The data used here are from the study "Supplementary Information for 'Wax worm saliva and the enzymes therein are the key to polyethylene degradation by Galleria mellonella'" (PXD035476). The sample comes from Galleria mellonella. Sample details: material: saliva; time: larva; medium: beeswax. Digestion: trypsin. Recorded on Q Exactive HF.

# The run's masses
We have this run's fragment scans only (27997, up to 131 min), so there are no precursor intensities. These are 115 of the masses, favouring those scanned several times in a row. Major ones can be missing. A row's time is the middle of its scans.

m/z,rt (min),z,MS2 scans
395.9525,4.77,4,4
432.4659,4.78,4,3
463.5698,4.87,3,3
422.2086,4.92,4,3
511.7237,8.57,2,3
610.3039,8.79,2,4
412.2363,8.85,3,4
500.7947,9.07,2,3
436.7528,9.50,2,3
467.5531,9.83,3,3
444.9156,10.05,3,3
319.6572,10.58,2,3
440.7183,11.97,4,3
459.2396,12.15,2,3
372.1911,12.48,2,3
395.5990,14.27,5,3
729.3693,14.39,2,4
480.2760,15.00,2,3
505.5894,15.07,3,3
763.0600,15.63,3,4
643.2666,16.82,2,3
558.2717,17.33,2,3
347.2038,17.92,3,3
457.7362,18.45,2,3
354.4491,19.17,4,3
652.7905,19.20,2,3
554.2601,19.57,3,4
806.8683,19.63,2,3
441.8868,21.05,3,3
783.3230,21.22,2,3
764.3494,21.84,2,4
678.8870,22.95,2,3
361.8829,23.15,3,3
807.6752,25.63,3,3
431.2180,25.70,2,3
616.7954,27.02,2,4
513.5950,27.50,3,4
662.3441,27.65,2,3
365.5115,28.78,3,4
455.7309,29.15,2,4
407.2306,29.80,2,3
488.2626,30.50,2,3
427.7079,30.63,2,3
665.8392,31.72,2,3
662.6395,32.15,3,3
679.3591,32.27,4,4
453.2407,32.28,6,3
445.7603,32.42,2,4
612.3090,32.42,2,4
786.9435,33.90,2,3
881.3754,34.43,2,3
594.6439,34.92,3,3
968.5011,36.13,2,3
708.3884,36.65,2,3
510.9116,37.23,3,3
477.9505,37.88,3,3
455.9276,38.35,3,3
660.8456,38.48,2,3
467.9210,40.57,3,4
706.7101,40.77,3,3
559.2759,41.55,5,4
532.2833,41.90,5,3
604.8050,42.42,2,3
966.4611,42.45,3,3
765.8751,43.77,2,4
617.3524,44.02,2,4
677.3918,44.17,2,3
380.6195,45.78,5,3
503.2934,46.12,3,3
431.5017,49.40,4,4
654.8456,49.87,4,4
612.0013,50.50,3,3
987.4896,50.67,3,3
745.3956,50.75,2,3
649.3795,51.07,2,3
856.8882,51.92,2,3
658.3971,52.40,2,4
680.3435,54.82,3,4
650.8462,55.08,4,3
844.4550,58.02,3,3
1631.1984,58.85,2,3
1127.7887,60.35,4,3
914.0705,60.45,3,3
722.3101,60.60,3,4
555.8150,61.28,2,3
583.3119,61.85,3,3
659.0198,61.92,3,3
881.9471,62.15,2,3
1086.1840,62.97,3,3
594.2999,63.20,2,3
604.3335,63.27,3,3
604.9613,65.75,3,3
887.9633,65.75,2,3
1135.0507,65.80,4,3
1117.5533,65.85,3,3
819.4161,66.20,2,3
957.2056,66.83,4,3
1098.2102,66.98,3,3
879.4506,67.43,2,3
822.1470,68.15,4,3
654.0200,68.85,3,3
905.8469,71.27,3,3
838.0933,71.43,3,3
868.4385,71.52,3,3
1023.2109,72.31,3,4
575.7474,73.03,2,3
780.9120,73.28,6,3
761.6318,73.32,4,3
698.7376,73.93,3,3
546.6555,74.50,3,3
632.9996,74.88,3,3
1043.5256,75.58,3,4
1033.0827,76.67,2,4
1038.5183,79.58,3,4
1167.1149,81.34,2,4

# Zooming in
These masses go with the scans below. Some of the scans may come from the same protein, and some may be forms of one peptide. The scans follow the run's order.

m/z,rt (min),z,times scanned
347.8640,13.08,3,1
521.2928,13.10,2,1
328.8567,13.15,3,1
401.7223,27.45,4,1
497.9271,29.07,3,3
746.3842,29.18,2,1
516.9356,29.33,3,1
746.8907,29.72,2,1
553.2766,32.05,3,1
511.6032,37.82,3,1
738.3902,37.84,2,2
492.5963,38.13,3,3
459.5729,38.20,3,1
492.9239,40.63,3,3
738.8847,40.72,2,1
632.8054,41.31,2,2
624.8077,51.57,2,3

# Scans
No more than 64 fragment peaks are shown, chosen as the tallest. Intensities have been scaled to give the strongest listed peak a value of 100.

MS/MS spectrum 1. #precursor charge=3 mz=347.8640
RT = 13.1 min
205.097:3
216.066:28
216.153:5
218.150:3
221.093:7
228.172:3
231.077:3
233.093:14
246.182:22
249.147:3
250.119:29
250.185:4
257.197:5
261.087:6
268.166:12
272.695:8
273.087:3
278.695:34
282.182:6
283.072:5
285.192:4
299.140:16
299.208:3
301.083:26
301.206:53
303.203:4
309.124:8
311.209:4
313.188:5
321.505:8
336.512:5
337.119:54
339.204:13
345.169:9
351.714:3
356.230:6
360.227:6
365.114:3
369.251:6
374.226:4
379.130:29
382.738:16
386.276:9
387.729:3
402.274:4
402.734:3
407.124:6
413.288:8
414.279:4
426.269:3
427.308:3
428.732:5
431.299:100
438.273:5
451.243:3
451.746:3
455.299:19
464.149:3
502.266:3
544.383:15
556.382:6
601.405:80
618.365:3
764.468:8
Proposed sequence: NYYGIK(cam)VK (prob. 70%)
Peak identities:
216.153: y3(2+)
221.093: int. YG
228.172: y2-H2O
246.182: y2
250.119: a2
257.197: int. K(cam)V-CO
261.087: b2-NH3
272.695: y4(2+)
285.192: int. K(cam)V
299.208: int. IK(cam)
301.206: y5(2+)
356.230: int. GIK(cam)
374.226: y6-NH3(2+)
382.738: y6(2+)
413.288: y3-H2O
431.299: y3
455.299: int. GIK(cam)V
544.383: y4
601.405: y5
764.468: y6

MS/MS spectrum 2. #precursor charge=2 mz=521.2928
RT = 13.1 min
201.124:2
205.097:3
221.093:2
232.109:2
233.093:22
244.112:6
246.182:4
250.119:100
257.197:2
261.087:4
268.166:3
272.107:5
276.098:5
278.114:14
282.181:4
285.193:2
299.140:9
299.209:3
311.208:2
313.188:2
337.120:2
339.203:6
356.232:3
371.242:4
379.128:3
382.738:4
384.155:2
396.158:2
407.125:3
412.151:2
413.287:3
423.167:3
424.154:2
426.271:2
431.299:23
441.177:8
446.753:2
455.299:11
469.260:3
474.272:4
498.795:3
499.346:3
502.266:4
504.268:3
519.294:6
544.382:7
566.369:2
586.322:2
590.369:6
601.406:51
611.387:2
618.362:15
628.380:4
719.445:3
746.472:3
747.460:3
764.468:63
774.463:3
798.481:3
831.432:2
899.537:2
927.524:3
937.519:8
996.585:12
Proposed sequence: NYYGIK(cam)VK (prob. 85%)
Peak identities:
221.093: int. YG
246.182: y2
250.119: a2
257.197: int. K(cam)V-CO
261.087: b2-NH3
278.114: b2
285.193: int. K(cam)V
299.209: int. IK(cam)
356.232: int. GIK(cam)
382.738: y6(2+)
384.155: int. YYG
413.287: y3-H2O
423.167: b3-H2O
424.154: b3-NH3
431.299: y3
441.177: b3
455.299: int. GIK(cam)V
519.294: int. YGIK(cam)
544.382: y4
601.406: y5
764.468: y6
927.524: y7

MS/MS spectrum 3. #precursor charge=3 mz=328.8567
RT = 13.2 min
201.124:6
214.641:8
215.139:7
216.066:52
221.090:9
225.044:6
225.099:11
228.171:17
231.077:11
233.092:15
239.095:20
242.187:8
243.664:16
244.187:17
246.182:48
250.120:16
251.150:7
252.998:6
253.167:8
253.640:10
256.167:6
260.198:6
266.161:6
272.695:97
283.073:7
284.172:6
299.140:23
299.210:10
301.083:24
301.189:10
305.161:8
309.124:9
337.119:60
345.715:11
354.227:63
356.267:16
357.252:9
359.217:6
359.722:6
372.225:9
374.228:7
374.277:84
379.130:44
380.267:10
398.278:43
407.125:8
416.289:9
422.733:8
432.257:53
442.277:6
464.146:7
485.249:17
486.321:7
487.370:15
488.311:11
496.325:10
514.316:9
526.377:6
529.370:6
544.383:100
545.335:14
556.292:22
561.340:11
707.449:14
Relative to scan 2, the neutral mass is about 57.02 Da lighter. Recurring here: scan 2's y2. Moved by the same mass, divided by the ion's charge: scan 2's y3 to 374.277, y5 to 544.383, y6 to 707.449, y6(2+) to 354.227.
Proposed sequence: NYYGIKVK (prob. 99%)
Peak identities:
228.171: y2-H2O
244.187: y4(2+)
246.182: y2
250.120: a2
272.695: y5(2+)
299.210: int. GIK
345.715: y6-NH3(2+)
354.227: y6(2+)
356.267: y3-H2O
357.252: y3-NH3
374.277: y3
398.278: int. GIKV
544.383: y5
707.449: y6

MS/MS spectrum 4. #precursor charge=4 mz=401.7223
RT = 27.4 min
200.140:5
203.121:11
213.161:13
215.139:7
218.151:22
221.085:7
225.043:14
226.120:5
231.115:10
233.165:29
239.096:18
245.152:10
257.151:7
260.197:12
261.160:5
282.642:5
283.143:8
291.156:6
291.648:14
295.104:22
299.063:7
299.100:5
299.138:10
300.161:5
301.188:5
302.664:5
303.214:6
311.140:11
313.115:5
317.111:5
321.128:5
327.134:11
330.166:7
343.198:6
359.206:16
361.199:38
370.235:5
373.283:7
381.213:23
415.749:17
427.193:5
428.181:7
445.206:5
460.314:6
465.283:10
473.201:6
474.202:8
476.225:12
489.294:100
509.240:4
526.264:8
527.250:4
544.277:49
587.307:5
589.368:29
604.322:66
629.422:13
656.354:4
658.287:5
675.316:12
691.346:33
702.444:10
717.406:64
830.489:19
Proposed sequence: VKDNSMVIIDWRK (prob. 99%)
Peak identities:
203.121: int. MV-CO
213.161: int. VI
231.115: int. MV
245.152: y3(2+)
299.100: int. DNS-H2O
302.664: y4(2+)
303.214: y2
317.111: int. DNS
343.198: b3
359.206: y5(2+)
415.749: y6(2+)
445.206: int. KDNS
465.283: y7(2+)
489.294: y3
526.264: b5-H2O
527.250: b5-NH3
544.277: b5
604.322: y4
658.287: b6-NH3
675.316: b6
717.406: y5
830.489: y6

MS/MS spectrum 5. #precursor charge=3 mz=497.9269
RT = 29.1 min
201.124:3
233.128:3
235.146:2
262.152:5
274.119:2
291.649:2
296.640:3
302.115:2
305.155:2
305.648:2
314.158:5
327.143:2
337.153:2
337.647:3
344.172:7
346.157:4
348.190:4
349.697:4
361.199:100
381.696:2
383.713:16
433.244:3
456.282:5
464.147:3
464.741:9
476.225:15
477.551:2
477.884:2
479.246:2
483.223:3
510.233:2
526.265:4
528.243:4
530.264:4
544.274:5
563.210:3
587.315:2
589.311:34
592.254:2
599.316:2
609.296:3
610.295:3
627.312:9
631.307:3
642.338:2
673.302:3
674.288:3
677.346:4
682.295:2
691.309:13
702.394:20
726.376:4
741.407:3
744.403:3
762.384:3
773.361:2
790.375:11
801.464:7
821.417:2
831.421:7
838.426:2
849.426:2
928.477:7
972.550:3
Proposed sequence: VKDNSM(ox)VIIDWR (prob. 99%)
Peak identities:
274.119: int. DW-CO
302.115: int. DW
337.153: b6-H2O(2+)
337.647: b6-NH3(2+)
344.172: y2-NH3
346.157: b6(2+)
361.199: y2
464.147: int. DNSM(ox)
476.225: y3
526.265: b5-H2O
544.274: b5
589.311: y4
627.312: b6-CH4SO
673.302: b6-H2O
674.288: b6-NH3
691.309: b6
702.394: y5
726.376: b7-CH4SO
762.384: a7
790.375: b7
801.464: y6

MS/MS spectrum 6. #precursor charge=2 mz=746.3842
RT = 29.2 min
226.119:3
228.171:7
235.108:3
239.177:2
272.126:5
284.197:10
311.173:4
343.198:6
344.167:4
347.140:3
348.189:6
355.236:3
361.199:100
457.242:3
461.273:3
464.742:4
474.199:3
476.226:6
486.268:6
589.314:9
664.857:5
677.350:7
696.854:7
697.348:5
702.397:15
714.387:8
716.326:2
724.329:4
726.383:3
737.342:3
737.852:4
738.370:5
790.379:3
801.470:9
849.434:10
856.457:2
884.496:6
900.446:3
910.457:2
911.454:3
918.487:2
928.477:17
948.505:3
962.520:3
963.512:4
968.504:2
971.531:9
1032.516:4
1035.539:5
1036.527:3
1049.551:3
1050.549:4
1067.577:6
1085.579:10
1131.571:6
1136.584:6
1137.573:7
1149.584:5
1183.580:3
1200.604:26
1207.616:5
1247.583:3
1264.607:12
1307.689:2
The same neutral mass as scan 5, at another charge and at about the same time. Shared peaks include that scan's b7, y2, y3, y4, y5 and y6.
Proposed sequence: VKDNSM(ox)VIIDWR (prob. 99%)
Peak identities:
228.171: b2
343.198: b3
344.167: y2-NH3
361.199: y2
457.242: b4
476.226: y3
589.314: y4
664.857: y11-CH4SO(2+)
696.854: y11(2+)
702.397: y5
714.387: parent-CH4SO(2+)
726.383: b7-CH4SO
790.379: b7
801.470: y6
948.505: y7
971.531: y8-CH4SO
1035.539: y8
1067.577: b10-CH4SO
1085.579: y9-CH4SO
1131.571: b10
1149.584: y9
1200.604: y10-CH4SO
1247.583: y10-NH3
1264.607: y10
Another precursor seems to contribute: AIVASSLTASEINSK [z=2] - b3 284.197, y3 348.189, b4 355.236, y4 461.273, y6 677.350, y8 849.434, y9 962.520, y10 1049.551, y11 1136.584, y12 1207.616

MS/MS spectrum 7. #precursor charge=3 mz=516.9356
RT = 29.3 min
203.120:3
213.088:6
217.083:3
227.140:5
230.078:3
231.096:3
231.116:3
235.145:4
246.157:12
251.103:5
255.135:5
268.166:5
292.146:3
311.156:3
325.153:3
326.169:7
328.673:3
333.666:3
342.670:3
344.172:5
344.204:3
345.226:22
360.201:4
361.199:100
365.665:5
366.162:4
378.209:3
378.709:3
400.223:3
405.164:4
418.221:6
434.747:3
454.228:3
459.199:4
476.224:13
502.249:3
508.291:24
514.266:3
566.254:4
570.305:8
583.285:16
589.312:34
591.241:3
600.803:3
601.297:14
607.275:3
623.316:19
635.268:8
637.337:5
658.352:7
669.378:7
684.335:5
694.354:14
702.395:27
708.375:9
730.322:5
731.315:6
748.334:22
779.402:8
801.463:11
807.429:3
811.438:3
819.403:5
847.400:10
Proposed sequence: (cam)-VKDNSM(ox)VIIDWR (prob. 50%); VK(cam)DNSM(ox)VIIDWR (prob. 20%)
These differ only in where the modification sits.
Peak identities (best match):
230.078: int. DN
268.166: b2-NH3
292.146: b5-H2O(2+)
344.172: y2-NH3
361.199: y2
365.665: b6-H2O(2+)
400.223: b3
459.199: y3-NH3
476.224: y3
514.266: b4
583.285: b5-H2O
589.312: y4
601.297: b5
684.335: b6-CH4SO
702.395: y5
730.322: b6-H2O
748.334: b6
801.463: y6
819.403: a7
847.400: b7

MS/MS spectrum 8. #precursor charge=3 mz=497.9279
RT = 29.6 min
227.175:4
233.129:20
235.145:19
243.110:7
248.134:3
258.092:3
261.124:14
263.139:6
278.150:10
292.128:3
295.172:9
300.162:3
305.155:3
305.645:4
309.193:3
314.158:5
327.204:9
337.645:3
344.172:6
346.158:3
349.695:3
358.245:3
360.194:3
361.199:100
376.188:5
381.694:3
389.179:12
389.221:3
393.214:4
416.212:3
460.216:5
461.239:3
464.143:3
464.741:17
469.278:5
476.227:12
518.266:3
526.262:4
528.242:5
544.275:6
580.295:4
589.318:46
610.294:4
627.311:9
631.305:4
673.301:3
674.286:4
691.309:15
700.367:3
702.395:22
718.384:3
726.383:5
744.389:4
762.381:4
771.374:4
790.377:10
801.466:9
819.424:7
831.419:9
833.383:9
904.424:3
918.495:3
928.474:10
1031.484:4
The same precursor as scan 5. The peaks in common include that scan's b5, b6, b6(2+), b7, y2, y3, y5 and y6.
Proposed sequence: VKDNSM(ox)VIIDWR (prob. 99%)
Peak identities:
227.175: int. II
337.645: b6-NH3(2+)
344.172: y2-NH3
346.158: b6(2+)
360.194: int. M(ox)VI
361.199: y2
464.143: int. DNSM(ox)
476.227: y3
518.266: y8(2+)
526.262: b5-H2O
544.275: b5
627.311: b6-CH4SO
673.301: b6-H2O
674.286: b6-NH3
691.309: b6
702.395: y5
726.383: b7-CH4SO
762.381: a7
790.377: b7
801.466: y6

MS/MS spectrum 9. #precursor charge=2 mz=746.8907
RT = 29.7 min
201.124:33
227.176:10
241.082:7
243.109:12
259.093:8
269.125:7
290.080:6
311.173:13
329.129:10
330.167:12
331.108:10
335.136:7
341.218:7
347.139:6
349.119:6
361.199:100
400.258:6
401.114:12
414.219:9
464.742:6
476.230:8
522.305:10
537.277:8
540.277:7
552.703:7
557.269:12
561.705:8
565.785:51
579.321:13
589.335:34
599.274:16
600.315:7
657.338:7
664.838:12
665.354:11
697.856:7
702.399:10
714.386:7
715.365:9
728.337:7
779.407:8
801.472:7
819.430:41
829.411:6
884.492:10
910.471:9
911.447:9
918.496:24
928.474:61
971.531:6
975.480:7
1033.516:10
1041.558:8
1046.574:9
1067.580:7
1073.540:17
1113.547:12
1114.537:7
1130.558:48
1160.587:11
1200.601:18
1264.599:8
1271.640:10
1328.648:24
Proposed sequence: VKDNSM(ox)VIIDWR as its M+1 isotope (prob. 55%)
Peak identities:
361.199: y2
476.230: y3
702.399: y5
801.472: y6
1067.580: b10-CH4SO
1113.547: b10-H2O
1114.537: b10-NH3
1264.599: y10

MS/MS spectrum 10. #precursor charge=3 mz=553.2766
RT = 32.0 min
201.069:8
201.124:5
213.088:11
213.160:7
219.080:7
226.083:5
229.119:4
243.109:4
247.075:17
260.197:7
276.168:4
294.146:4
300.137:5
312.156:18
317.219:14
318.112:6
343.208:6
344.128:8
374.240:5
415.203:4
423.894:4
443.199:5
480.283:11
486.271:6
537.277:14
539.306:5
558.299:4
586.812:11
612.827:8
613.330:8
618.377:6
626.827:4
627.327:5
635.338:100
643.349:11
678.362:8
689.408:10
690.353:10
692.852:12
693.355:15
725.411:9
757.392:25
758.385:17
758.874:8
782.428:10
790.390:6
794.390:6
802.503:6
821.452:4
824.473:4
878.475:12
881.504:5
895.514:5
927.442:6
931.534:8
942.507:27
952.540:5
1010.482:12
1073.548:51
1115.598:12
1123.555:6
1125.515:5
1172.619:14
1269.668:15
Proposed sequence: AAMDPVMK(cam)NYYGIK (prob. 90%)
Peak identities:
213.088: int. DP
219.080: int. MD-CO
247.075: int. MD
260.197: y2
312.156: int. DPV
317.219: y3
318.112: int. AMD
344.128: int. MDP
443.199: int. MDPV
480.283: y4
537.277: y8(2+)
586.812: y9(2+)
626.827: y10-NH3(2+)
627.327: int. PVMK(cam)N
635.338: y10(2+)
643.349: y5
692.852: y11(2+)
693.355: y11(2+) 13C
757.392: y6
790.390: int. PVMK(cam)NY
942.507: y7
1073.548: y8
1172.619: y9
1269.668: y10

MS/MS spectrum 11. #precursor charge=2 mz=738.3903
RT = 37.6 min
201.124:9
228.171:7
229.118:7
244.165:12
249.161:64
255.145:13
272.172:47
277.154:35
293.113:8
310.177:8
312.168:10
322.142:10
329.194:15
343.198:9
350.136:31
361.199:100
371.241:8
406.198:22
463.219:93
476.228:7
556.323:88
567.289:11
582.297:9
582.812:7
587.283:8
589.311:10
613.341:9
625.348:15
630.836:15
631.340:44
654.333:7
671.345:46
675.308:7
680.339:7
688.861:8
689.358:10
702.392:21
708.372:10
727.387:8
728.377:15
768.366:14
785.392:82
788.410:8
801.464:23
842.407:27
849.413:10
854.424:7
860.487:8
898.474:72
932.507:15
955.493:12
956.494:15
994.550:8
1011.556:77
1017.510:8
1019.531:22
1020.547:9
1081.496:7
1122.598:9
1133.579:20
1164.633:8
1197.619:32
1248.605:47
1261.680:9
Relative to scan 6, the neutral mass is about 15.99 Da lighter. Shared peaks include that scan's b2, b3, y2, y3, y4, y5 and y6. Shifted by that mass, divided by the ion's charge: that scan's y7 to 932.507, y8 to 1019.531, y9 to 1133.579, y10 to 1248.605, y11(2+) to 688.861.
Proposed sequence: VKDNSMVIIDWR (prob. 99%)
Peak identities:
228.171: b2
343.198: b3
361.199: y2
476.228: y3
567.289: y9(2+)
589.311: y4
675.308: b6
680.339: y11-NH3(2+)
688.861: y11(2+)
689.358: y11(2+) 13C
702.392: y5
801.464: y6
932.507: y7
1019.531: y8
1133.579: y9
1248.605: y10

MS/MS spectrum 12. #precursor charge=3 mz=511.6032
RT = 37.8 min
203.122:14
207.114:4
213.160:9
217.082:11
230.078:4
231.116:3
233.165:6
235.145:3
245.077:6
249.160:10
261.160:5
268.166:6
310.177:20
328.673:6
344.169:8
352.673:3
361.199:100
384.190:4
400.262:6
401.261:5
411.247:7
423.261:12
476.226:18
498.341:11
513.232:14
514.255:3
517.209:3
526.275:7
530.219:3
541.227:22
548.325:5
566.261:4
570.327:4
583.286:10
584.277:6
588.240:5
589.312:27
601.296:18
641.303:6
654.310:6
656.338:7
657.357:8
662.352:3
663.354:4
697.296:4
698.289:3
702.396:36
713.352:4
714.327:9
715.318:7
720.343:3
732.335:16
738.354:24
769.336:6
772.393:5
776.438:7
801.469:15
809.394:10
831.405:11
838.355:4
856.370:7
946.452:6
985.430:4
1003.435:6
Proposed sequence: VK(cam)DNSMVIIDWR (prob. 35%); (cam)-VKDNSMVIIDWR (prob. 30%)
These differ only in where the modification sits.
Peak identities (best match):
203.122: int. MV-CO
213.160: int. VI
230.078: int. DN
231.116: int. MV
268.166: b2-NH3
344.169: y2-NH3
361.199: y2
476.226: y3
583.286: b5-H2O
589.312: y4
601.296: b5
702.396: y5
714.327: b6-H2O
732.335: b6
801.469: y6
831.405: b7

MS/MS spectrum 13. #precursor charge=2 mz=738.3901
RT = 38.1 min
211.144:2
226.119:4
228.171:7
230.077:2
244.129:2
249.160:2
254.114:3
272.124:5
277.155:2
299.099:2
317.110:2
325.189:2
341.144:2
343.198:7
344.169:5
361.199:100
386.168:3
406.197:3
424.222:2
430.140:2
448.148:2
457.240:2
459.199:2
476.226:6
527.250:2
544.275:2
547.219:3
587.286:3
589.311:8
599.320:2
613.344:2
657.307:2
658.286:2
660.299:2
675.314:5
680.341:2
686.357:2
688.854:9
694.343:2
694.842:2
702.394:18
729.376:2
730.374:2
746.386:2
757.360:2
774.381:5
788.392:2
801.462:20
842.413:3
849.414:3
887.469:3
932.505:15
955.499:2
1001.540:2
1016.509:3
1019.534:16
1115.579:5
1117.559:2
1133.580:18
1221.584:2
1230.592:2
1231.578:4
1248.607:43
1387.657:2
The same precursor as scan 11. Recurring here: scan 11's y4, y5, y6, y7, y8, y9, y10 and y11(2+).
Proposed sequence: VKDNSMVIIDWR (prob. 99%)
Peak identities:
211.144: b2-NH3
228.171: b2
230.077: int. DN
244.129: int. KD
299.099: int. DNS-H2O
317.110: int. DNS
325.189: b3-H2O
343.198: b3
344.169: y2-NH3
361.199: y2
448.148: int. DNSM
457.240: b4
459.199: y3-NH3
476.226: y3
527.250: b5-NH3
544.275: b5
589.311: y4
657.307: b6-H2O
658.286: b6-NH3
675.314: b6
680.341: y11-NH3(2+)
688.854: y11(2+)
702.394: y5
746.386: a7
757.360: b7-NH3
774.381: b7
801.462: y6
887.469: b8
932.505: y7
1019.534: y8
1115.579: b10
1133.580: y9
1230.592: y10-H2O
1231.578: y10-NH3
1248.607: y10

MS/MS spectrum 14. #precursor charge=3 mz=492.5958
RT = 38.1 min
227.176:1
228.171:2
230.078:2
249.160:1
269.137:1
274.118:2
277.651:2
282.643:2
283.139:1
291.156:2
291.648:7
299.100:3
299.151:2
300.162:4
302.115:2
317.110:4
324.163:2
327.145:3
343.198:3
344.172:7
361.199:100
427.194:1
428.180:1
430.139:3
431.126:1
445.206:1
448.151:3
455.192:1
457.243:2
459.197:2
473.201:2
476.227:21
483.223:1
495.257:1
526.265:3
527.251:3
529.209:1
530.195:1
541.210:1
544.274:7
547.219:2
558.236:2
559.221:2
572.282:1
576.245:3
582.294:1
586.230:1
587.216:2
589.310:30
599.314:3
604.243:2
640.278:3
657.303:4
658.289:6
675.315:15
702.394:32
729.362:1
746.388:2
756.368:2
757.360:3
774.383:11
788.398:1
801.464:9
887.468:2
The same neutral mass as scan 13, at another charge and at about the same time. Recurring here: that scan's b6, b7, b8, y2, y3, y4, y5 and y6.
Proposed sequence: VKDNSMVIIDWR (prob. 99%)
Peak identities:
227.176: int. II
228.171: b2
230.078: int. DN
274.118: int. DW-CO
299.100: int. DNS-H2O
302.115: int. DW
317.110: int. DNS
343.198: b3
344.172: y2-NH3
361.199: y2
445.206: int. KDNS
448.151: int. DNSM
457.243: b4
459.197: y3-NH3
476.227: y3
526.265: b5-H2O
527.251: b5-NH3
544.274: b5
572.282: y4-NH3
589.310: y4
657.303: b6-H2O
658.289: b6-NH3
675.315: b6
702.394: y5
746.388: a7
756.368: b7-H2O
757.360: b7-NH3
774.383: b7
801.464: y6
887.468: b8

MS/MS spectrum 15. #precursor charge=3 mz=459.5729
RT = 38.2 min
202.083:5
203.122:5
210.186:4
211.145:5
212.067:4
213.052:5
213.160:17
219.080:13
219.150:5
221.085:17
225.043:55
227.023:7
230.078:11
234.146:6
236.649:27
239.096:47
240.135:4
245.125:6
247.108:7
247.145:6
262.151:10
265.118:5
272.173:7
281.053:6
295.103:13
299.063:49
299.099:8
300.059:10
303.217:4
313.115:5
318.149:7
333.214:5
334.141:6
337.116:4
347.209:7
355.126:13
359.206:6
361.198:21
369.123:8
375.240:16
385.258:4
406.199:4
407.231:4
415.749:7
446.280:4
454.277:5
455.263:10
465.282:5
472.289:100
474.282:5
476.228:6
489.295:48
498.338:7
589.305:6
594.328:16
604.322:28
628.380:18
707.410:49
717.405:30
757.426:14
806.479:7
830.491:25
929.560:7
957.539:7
Relative to scan 4, the neutral mass is about 227.16 Da lighter. Shared peaks include scan 4's y2, y3, y4, y5, y5(2+), y6, y6(2+) and y7(2+).
Proposed sequence: DNSMVIIDWRK (prob. 99%)
Peak identities:
202.083: a2
212.067: b2-H2O
213.052: b2-NH3
230.078: b2
299.099: b3-H2O
303.217: y2
318.149: int. SMV
359.206: y5(2+)
407.231: y6-NH3(2+)
415.749: y6(2+)
465.282: y7(2+)
489.295: y3
604.322: y4
717.405: y5
830.491: y6
929.560: y7
Another precursor seems to contribute: IVLGGFVSK [z=2] - b2 213.160, y2 234.146, y3 333.214, y6 594.328, y7 707.410, y8 806.479

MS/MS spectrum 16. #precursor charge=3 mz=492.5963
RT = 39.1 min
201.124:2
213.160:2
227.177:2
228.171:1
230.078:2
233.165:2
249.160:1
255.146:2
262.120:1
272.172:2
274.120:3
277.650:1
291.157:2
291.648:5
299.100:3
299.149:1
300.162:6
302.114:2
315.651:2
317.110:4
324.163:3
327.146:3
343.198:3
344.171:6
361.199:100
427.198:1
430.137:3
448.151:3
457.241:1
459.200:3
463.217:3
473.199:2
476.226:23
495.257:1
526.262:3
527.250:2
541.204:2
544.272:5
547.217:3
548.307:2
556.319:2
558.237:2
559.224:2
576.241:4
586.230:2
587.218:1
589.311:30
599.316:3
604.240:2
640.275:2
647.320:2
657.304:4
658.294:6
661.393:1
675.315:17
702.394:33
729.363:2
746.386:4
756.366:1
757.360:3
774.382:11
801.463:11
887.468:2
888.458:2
The same neutral mass as scan 11, in a different charge state, but 2 min later. Shared peaks include scan 11's b2, b3, b6, y2, y3, y4, y5 and y6.
Proposed sequence: VKDNSMVIIDWR (prob. 99%)
Peak identities:
213.160: int. VI
227.177: int. II
228.171: b2
230.078: int. DN
274.120: int. DW-CO
299.100: int. DNS-H2O
302.114: int. DW
317.110: int. DNS
343.198: b3
344.171: y2-NH3
361.199: y2
448.151: int. DNSM
457.241: b4
459.200: y3-NH3
476.226: y3
526.262: b5-H2O
527.250: b5-NH3
544.272: b5
589.311: y4
647.320: a6
657.304: b6-H2O
658.294: b6-NH3
675.315: b6
702.394: y5
746.386: a7
756.366: b7-H2O
757.360: b7-NH3
774.382: b7
801.463: y6
887.468: b8

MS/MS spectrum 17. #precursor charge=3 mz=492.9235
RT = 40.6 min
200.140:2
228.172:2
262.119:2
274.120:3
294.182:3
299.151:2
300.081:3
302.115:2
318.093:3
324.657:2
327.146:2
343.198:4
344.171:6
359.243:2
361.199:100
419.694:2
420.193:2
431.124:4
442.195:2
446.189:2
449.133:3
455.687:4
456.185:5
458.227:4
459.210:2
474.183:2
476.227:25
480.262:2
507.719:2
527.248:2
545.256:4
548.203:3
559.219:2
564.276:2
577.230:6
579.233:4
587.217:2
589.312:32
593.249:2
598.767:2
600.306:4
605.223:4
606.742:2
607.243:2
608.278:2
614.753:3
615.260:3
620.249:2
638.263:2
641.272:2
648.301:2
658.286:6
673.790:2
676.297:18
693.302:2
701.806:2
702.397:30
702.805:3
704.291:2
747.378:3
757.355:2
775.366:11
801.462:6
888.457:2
Relative to scan 16, this peptide measures about 0.98 Da heavier. Shared peaks include scan 16's b2, b3, y2, y3, y4, y5 and y6. Shifted by that mass: that scan's b4 to 458.227, b5 to 545.256, b6 to 676.297, b7 to 775.366, b8 to 888.457.
Proposed sequence: VKDN(deam)SMVIIDWR (prob. 99%)
Peak identities:
228.172: b2
274.120: int. DW-CO
300.081: int. DN(deam)S-H2O
302.115: int. DW
318.093: int. DN(deam)S
343.198: b3
344.171: y2-NH3
361.199: y2
446.189: int. KDN(deam)S
449.133: int. DN(deam)SM
458.227: b4
476.227: y3
527.248: b5-H2O
545.256: b5
589.312: y4
648.301: a6
658.286: b6-H2O
676.297: b6
702.397: y5
747.378: a7
757.355: b7-H2O
775.366: b7
801.462: y6
888.457: b8

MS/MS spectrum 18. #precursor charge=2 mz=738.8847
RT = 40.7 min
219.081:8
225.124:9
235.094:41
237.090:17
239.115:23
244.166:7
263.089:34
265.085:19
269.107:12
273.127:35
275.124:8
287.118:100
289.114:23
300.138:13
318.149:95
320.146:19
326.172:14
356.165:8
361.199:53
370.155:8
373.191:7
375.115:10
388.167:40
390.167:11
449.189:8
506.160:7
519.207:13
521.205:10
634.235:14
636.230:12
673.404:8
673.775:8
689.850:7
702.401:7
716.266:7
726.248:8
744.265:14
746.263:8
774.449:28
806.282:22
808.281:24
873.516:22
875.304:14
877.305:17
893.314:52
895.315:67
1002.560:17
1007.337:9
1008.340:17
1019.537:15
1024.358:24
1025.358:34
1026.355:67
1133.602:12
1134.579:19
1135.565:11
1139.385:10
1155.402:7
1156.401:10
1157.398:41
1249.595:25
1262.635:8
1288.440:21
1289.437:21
Compared with scan 11, this peptide measures about 0.99 Da heavier. Recurring here: that scan's y2, y5 and y8. Shifted by that mass: scan 11's y9 to 1134.579, y10 to 1249.595.
Proposed sequence: VKDN(deam)SMVIIDWR (prob. 65%)
Peak identities:
326.172: b3-NH3
361.199: y2
702.401: y5
1019.537: y8
1134.579: y9
1249.595: y10

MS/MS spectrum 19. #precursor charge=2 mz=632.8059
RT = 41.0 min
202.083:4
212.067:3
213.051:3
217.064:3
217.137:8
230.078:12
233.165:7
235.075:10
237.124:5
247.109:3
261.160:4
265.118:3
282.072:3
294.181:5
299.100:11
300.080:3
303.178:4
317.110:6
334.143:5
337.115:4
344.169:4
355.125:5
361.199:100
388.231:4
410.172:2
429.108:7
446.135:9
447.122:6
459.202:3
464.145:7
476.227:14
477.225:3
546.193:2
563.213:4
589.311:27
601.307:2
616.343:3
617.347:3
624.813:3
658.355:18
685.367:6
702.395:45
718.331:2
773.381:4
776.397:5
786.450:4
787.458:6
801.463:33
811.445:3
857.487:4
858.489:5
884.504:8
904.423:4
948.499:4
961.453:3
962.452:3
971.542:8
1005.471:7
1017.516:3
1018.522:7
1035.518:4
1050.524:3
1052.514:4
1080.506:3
Against scan 6, the neutral mass is about 227.16 Da lighter. The peaks in common include scan 6's y2, y3, y4, y5, y6 and y7. Moved by the same mass: that scan's b7 to 563.213 (b5 here).
Proposed sequence: DNSM(ox)VIIDWR (prob. 99%)
Peak identities:
202.083: a2
212.067: b2-H2O
213.051: b2-NH3
217.064: int. SM(ox)-H2O
230.078: b2
235.075: int. SM(ox)
299.100: b3-H2O
300.080: b3-NH3
317.110: b3
334.143: int. SM(ox)V
344.169: y2-NH3
361.199: y2
446.135: b4-H2O
447.122: b4-NH3
459.202: y3-NH3
464.145: b4
476.227: y3
546.193: b5-NH3
563.213: b5
589.311: y4
685.367: y5-NH3
702.395: y5
801.463: y6
884.504: y7-CH4SO
948.499: y7
1017.516: y8-H2O

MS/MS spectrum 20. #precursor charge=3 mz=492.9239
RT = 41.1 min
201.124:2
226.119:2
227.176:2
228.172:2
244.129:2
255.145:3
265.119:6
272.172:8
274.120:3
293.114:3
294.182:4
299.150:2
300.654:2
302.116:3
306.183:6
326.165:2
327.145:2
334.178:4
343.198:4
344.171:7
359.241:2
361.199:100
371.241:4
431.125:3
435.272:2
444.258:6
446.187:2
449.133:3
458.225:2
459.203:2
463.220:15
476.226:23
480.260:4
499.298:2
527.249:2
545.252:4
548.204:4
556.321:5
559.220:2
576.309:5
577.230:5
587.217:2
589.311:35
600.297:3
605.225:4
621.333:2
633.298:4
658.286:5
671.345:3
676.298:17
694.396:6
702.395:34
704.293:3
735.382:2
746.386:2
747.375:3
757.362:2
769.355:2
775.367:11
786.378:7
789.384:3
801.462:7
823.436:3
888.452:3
The same precursor as scan 17. The peaks in common include scan 17's b6, b7, b8, y2, y3, y4, y5 and y6.
Proposed sequence: VKDN(deam)SMVIIDWR (prob. 98%)
Peak identities:
227.176: int. II
228.172: b2
244.129: int. KD
274.120: int. DW-CO
302.116: int. DW
343.198: b3
344.171: y2-NH3
361.199: y2
446.187: int. KDN(deam)S
449.133: int. DN(deam)SM
458.225: b4
459.203: y3-NH3
476.226: y3
527.249: b5-H2O
545.252: b5
589.311: y4
658.286: b6-H2O
676.298: b6
702.395: y5
747.375: a7
757.362: b7-H2O
775.367: b7
801.462: y6
888.452: b8

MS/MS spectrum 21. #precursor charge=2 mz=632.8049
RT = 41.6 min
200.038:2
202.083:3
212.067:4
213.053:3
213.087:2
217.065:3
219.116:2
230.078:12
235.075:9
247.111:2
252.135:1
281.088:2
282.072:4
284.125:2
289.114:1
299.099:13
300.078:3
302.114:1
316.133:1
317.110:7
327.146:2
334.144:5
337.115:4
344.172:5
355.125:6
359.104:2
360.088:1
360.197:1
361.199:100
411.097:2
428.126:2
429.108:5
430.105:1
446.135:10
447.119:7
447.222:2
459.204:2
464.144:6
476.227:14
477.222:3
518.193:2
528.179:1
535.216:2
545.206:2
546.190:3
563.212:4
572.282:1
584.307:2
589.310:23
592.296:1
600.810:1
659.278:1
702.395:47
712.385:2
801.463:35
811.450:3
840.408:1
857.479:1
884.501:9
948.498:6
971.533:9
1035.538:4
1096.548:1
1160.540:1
The same precursor as scan 19. Recurring here: scan 19's b4, b5, y2, y3, y4, y5, y6 and y7.
Proposed sequence: DNSM(ox)VIIDWR (prob. 99%)
Peak identities:
202.083: a2
212.067: b2-H2O
213.053: b2-NH3
217.065: int. SM(ox)-H2O
219.116: int. M(ox)V-CO
230.078: b2
235.075: int. SM(ox)
247.111: int. M(ox)V
289.114: a3
299.099: b3-H2O
302.114: int. DW
316.133: int. SM(ox)V-H2O
317.110: b3
334.144: int. SM(ox)V
344.172: y2-NH3
360.197: int. M(ox)VI
361.199: y2
446.135: b4-H2O
447.119: b4-NH3
459.204: y3-NH3
464.144: b4
476.227: y3
535.216: a5
545.206: b5-H2O
546.190: b5-NH3
563.212: b5
572.282: y4-NH3
589.310: y4
600.810: parent-CH4SO(2+)
659.278: b6-NH3
702.395: y5
801.463: y6
840.408: b8-CH4SO
884.501: y7-CH4SO
948.498: y7
971.533: y8-CH4SO
1035.538: y8

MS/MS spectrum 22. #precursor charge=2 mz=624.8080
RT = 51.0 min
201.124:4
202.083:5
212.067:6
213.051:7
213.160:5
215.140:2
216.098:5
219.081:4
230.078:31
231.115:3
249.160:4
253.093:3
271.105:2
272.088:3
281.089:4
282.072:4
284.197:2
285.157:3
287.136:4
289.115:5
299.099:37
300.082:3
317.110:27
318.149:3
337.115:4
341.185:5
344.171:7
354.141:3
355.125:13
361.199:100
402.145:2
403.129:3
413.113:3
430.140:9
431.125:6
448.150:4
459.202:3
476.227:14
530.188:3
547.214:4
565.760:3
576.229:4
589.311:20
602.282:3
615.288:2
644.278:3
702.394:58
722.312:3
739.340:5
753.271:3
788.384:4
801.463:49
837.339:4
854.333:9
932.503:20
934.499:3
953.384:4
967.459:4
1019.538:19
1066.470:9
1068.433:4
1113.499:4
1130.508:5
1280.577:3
Compared with scan 21, this peptide measures about 15.99 Da lighter. Recurring here: scan 21's b2, b3, y2, y3, y4, y5 and y6. Shifted by that mass: that scan's b4 to 448.150, b5 to 547.214, y7 to 932.503, y8 to 1019.538.
Proposed sequence: DNSMVIIDWR (prob. 99%)
Peak identities:
202.083: a2
212.067: b2-H2O
213.051: b2-NH3
213.160: int. VI
219.081: int. SM
230.078: b2
231.115: int. MV
289.115: a3
299.099: b3-H2O
300.082: b3-NH3
317.110: b3
318.149: int. SMV
344.171: y2-NH3
361.199: y2
430.140: b4-H2O
431.125: b4-NH3
448.150: b4
459.202: y3-NH3
476.227: y3
530.188: b5-NH3
547.214: b5
589.311: y4
702.394: y5
801.463: y6
932.503: y7
1019.538: y8

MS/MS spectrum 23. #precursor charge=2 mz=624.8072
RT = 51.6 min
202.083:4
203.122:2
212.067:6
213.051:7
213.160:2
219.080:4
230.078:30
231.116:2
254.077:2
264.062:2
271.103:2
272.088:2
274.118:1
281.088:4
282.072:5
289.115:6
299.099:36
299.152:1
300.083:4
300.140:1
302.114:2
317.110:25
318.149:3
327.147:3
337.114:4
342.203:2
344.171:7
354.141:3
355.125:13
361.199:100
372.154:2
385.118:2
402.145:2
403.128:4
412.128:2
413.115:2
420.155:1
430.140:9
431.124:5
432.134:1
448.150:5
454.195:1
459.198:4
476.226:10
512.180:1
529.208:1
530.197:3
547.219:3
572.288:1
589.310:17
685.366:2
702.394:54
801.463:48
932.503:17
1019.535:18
The same precursor as scan 22. Shared peaks include scan 22's b5, y2, y3, y4, y5, y6, y7 and y8.
Proposed sequence: DNSMVIIDWR (prob. 99%)
Peak identities:
202.083: a2
203.122: int. MV-CO
212.067: b2-H2O
213.051: b2-NH3
213.160: int. VI
219.080: int. SM
230.078: b2
231.116: int. MV
274.118: int. DW-CO
289.115: a3
299.099: b3-H2O
300.083: b3-NH3
300.140: int. SMV-H2O
302.114: int. DW
317.110: b3
318.149: int. SMV
342.203: int. IID
344.171: y2-NH3
361.199: y2
420.155: a4
430.140: b4-H2O
431.124: b4-NH3
448.150: b4
459.198: y3-NH3
476.226: y3
529.208: b5-H2O
530.197: b5-NH3
547.219: b5
572.288: y4-NH3
589.310: y4
685.366: y5-NH3
702.394: y5
801.463: y6
932.503: y7
1019.535: y8

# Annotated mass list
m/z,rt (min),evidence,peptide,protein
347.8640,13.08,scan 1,NYYGIK(cam)VK (uncertain),"Basic juvenile hormone-suppressible protein 1 (A0A6J1WF64), if the peptide is right"
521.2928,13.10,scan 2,NYYGIK(cam)VK,Basic juvenile hormone-suppressible protein 1 (A0A6J1WF64)
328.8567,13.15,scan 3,NYYGIKVK,Basic juvenile hormone-suppressible protein 1 (A0A6J1WF64)
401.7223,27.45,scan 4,VKDNSMVIIDWRK,Basic juvenile hormone-suppressible protein 1 (A0A6J1WF64)
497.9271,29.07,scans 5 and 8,VKDNSM(ox)VIIDWR,Basic juvenile hormone-suppressible protein 1 (A0A6J1WF64)
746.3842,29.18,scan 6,VKDNSM(ox)VIIDWR,Basic juvenile hormone-suppressible protein 1 (A0A6J1WF64)
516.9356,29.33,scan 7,(cam)-VKDNSM(ox)VIIDWR (only a guess),"Basic juvenile hormone-suppressible protein 1 (A0A6J1WF64), if the peptide is right"
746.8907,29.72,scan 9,VKDNSM(ox)VIIDWR as its M+1 isotope (uncertain),"Basic juvenile hormone-suppressible protein 1 (A0A6J1WF64), if the peptide is right"
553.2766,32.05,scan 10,AAMDPVMK(cam)NYYGIK,Basic juvenile hormone-suppressible protein 1 (A0A6J1WF64)
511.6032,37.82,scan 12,VK(cam)DNSMVIIDWR (only a guess),"Basic juvenile hormone-suppressible protein 1 (A0A6J1WF64), if the peptide is right"
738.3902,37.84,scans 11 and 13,VKDNSMVIIDWR,Basic juvenile hormone-suppressible protein 1 (A0A6J1WF64)
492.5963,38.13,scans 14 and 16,VKDNSMVIIDWR,Basic juvenile hormone-suppressible protein 1 (A0A6J1WF64)
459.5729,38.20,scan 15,DNSMVIIDWRK,Basic juvenile hormone-suppressible protein 1 (A0A6J1WF64)
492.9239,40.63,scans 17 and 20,VKDN(deam)SMVIIDWR,Basic juvenile hormone-suppressible protein 1 (A0A6J1WF64)
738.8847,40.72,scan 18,VKDN(deam)SMVIIDWR (uncertain),"Basic juvenile hormone-suppressible protein 1 (A0A6J1WF64), if the peptide is right"
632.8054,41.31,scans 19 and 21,DNSM(ox)VIIDWR,Basic juvenile hormone-suppressible protein 1 (A0A6J1WF64)
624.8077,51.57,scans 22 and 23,DNSMVIIDWR,Basic juvenile hormone-suppressible protein 1 (A0A6J1WF64)

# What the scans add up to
- Scans 2, 3, 4, 5, 6, 8, 10, 11, 13, 14, 15, 16, 17, 19, 20, 21, 22 and 23: 6 peptides of Basic juvenile hormone-suppressible protein 1 (LOC113509921, A0A6J1WF64). These scans cover residues 194-220 of its 752 residues. Scans 1, 7, 9, 12 and 18 may belong here too.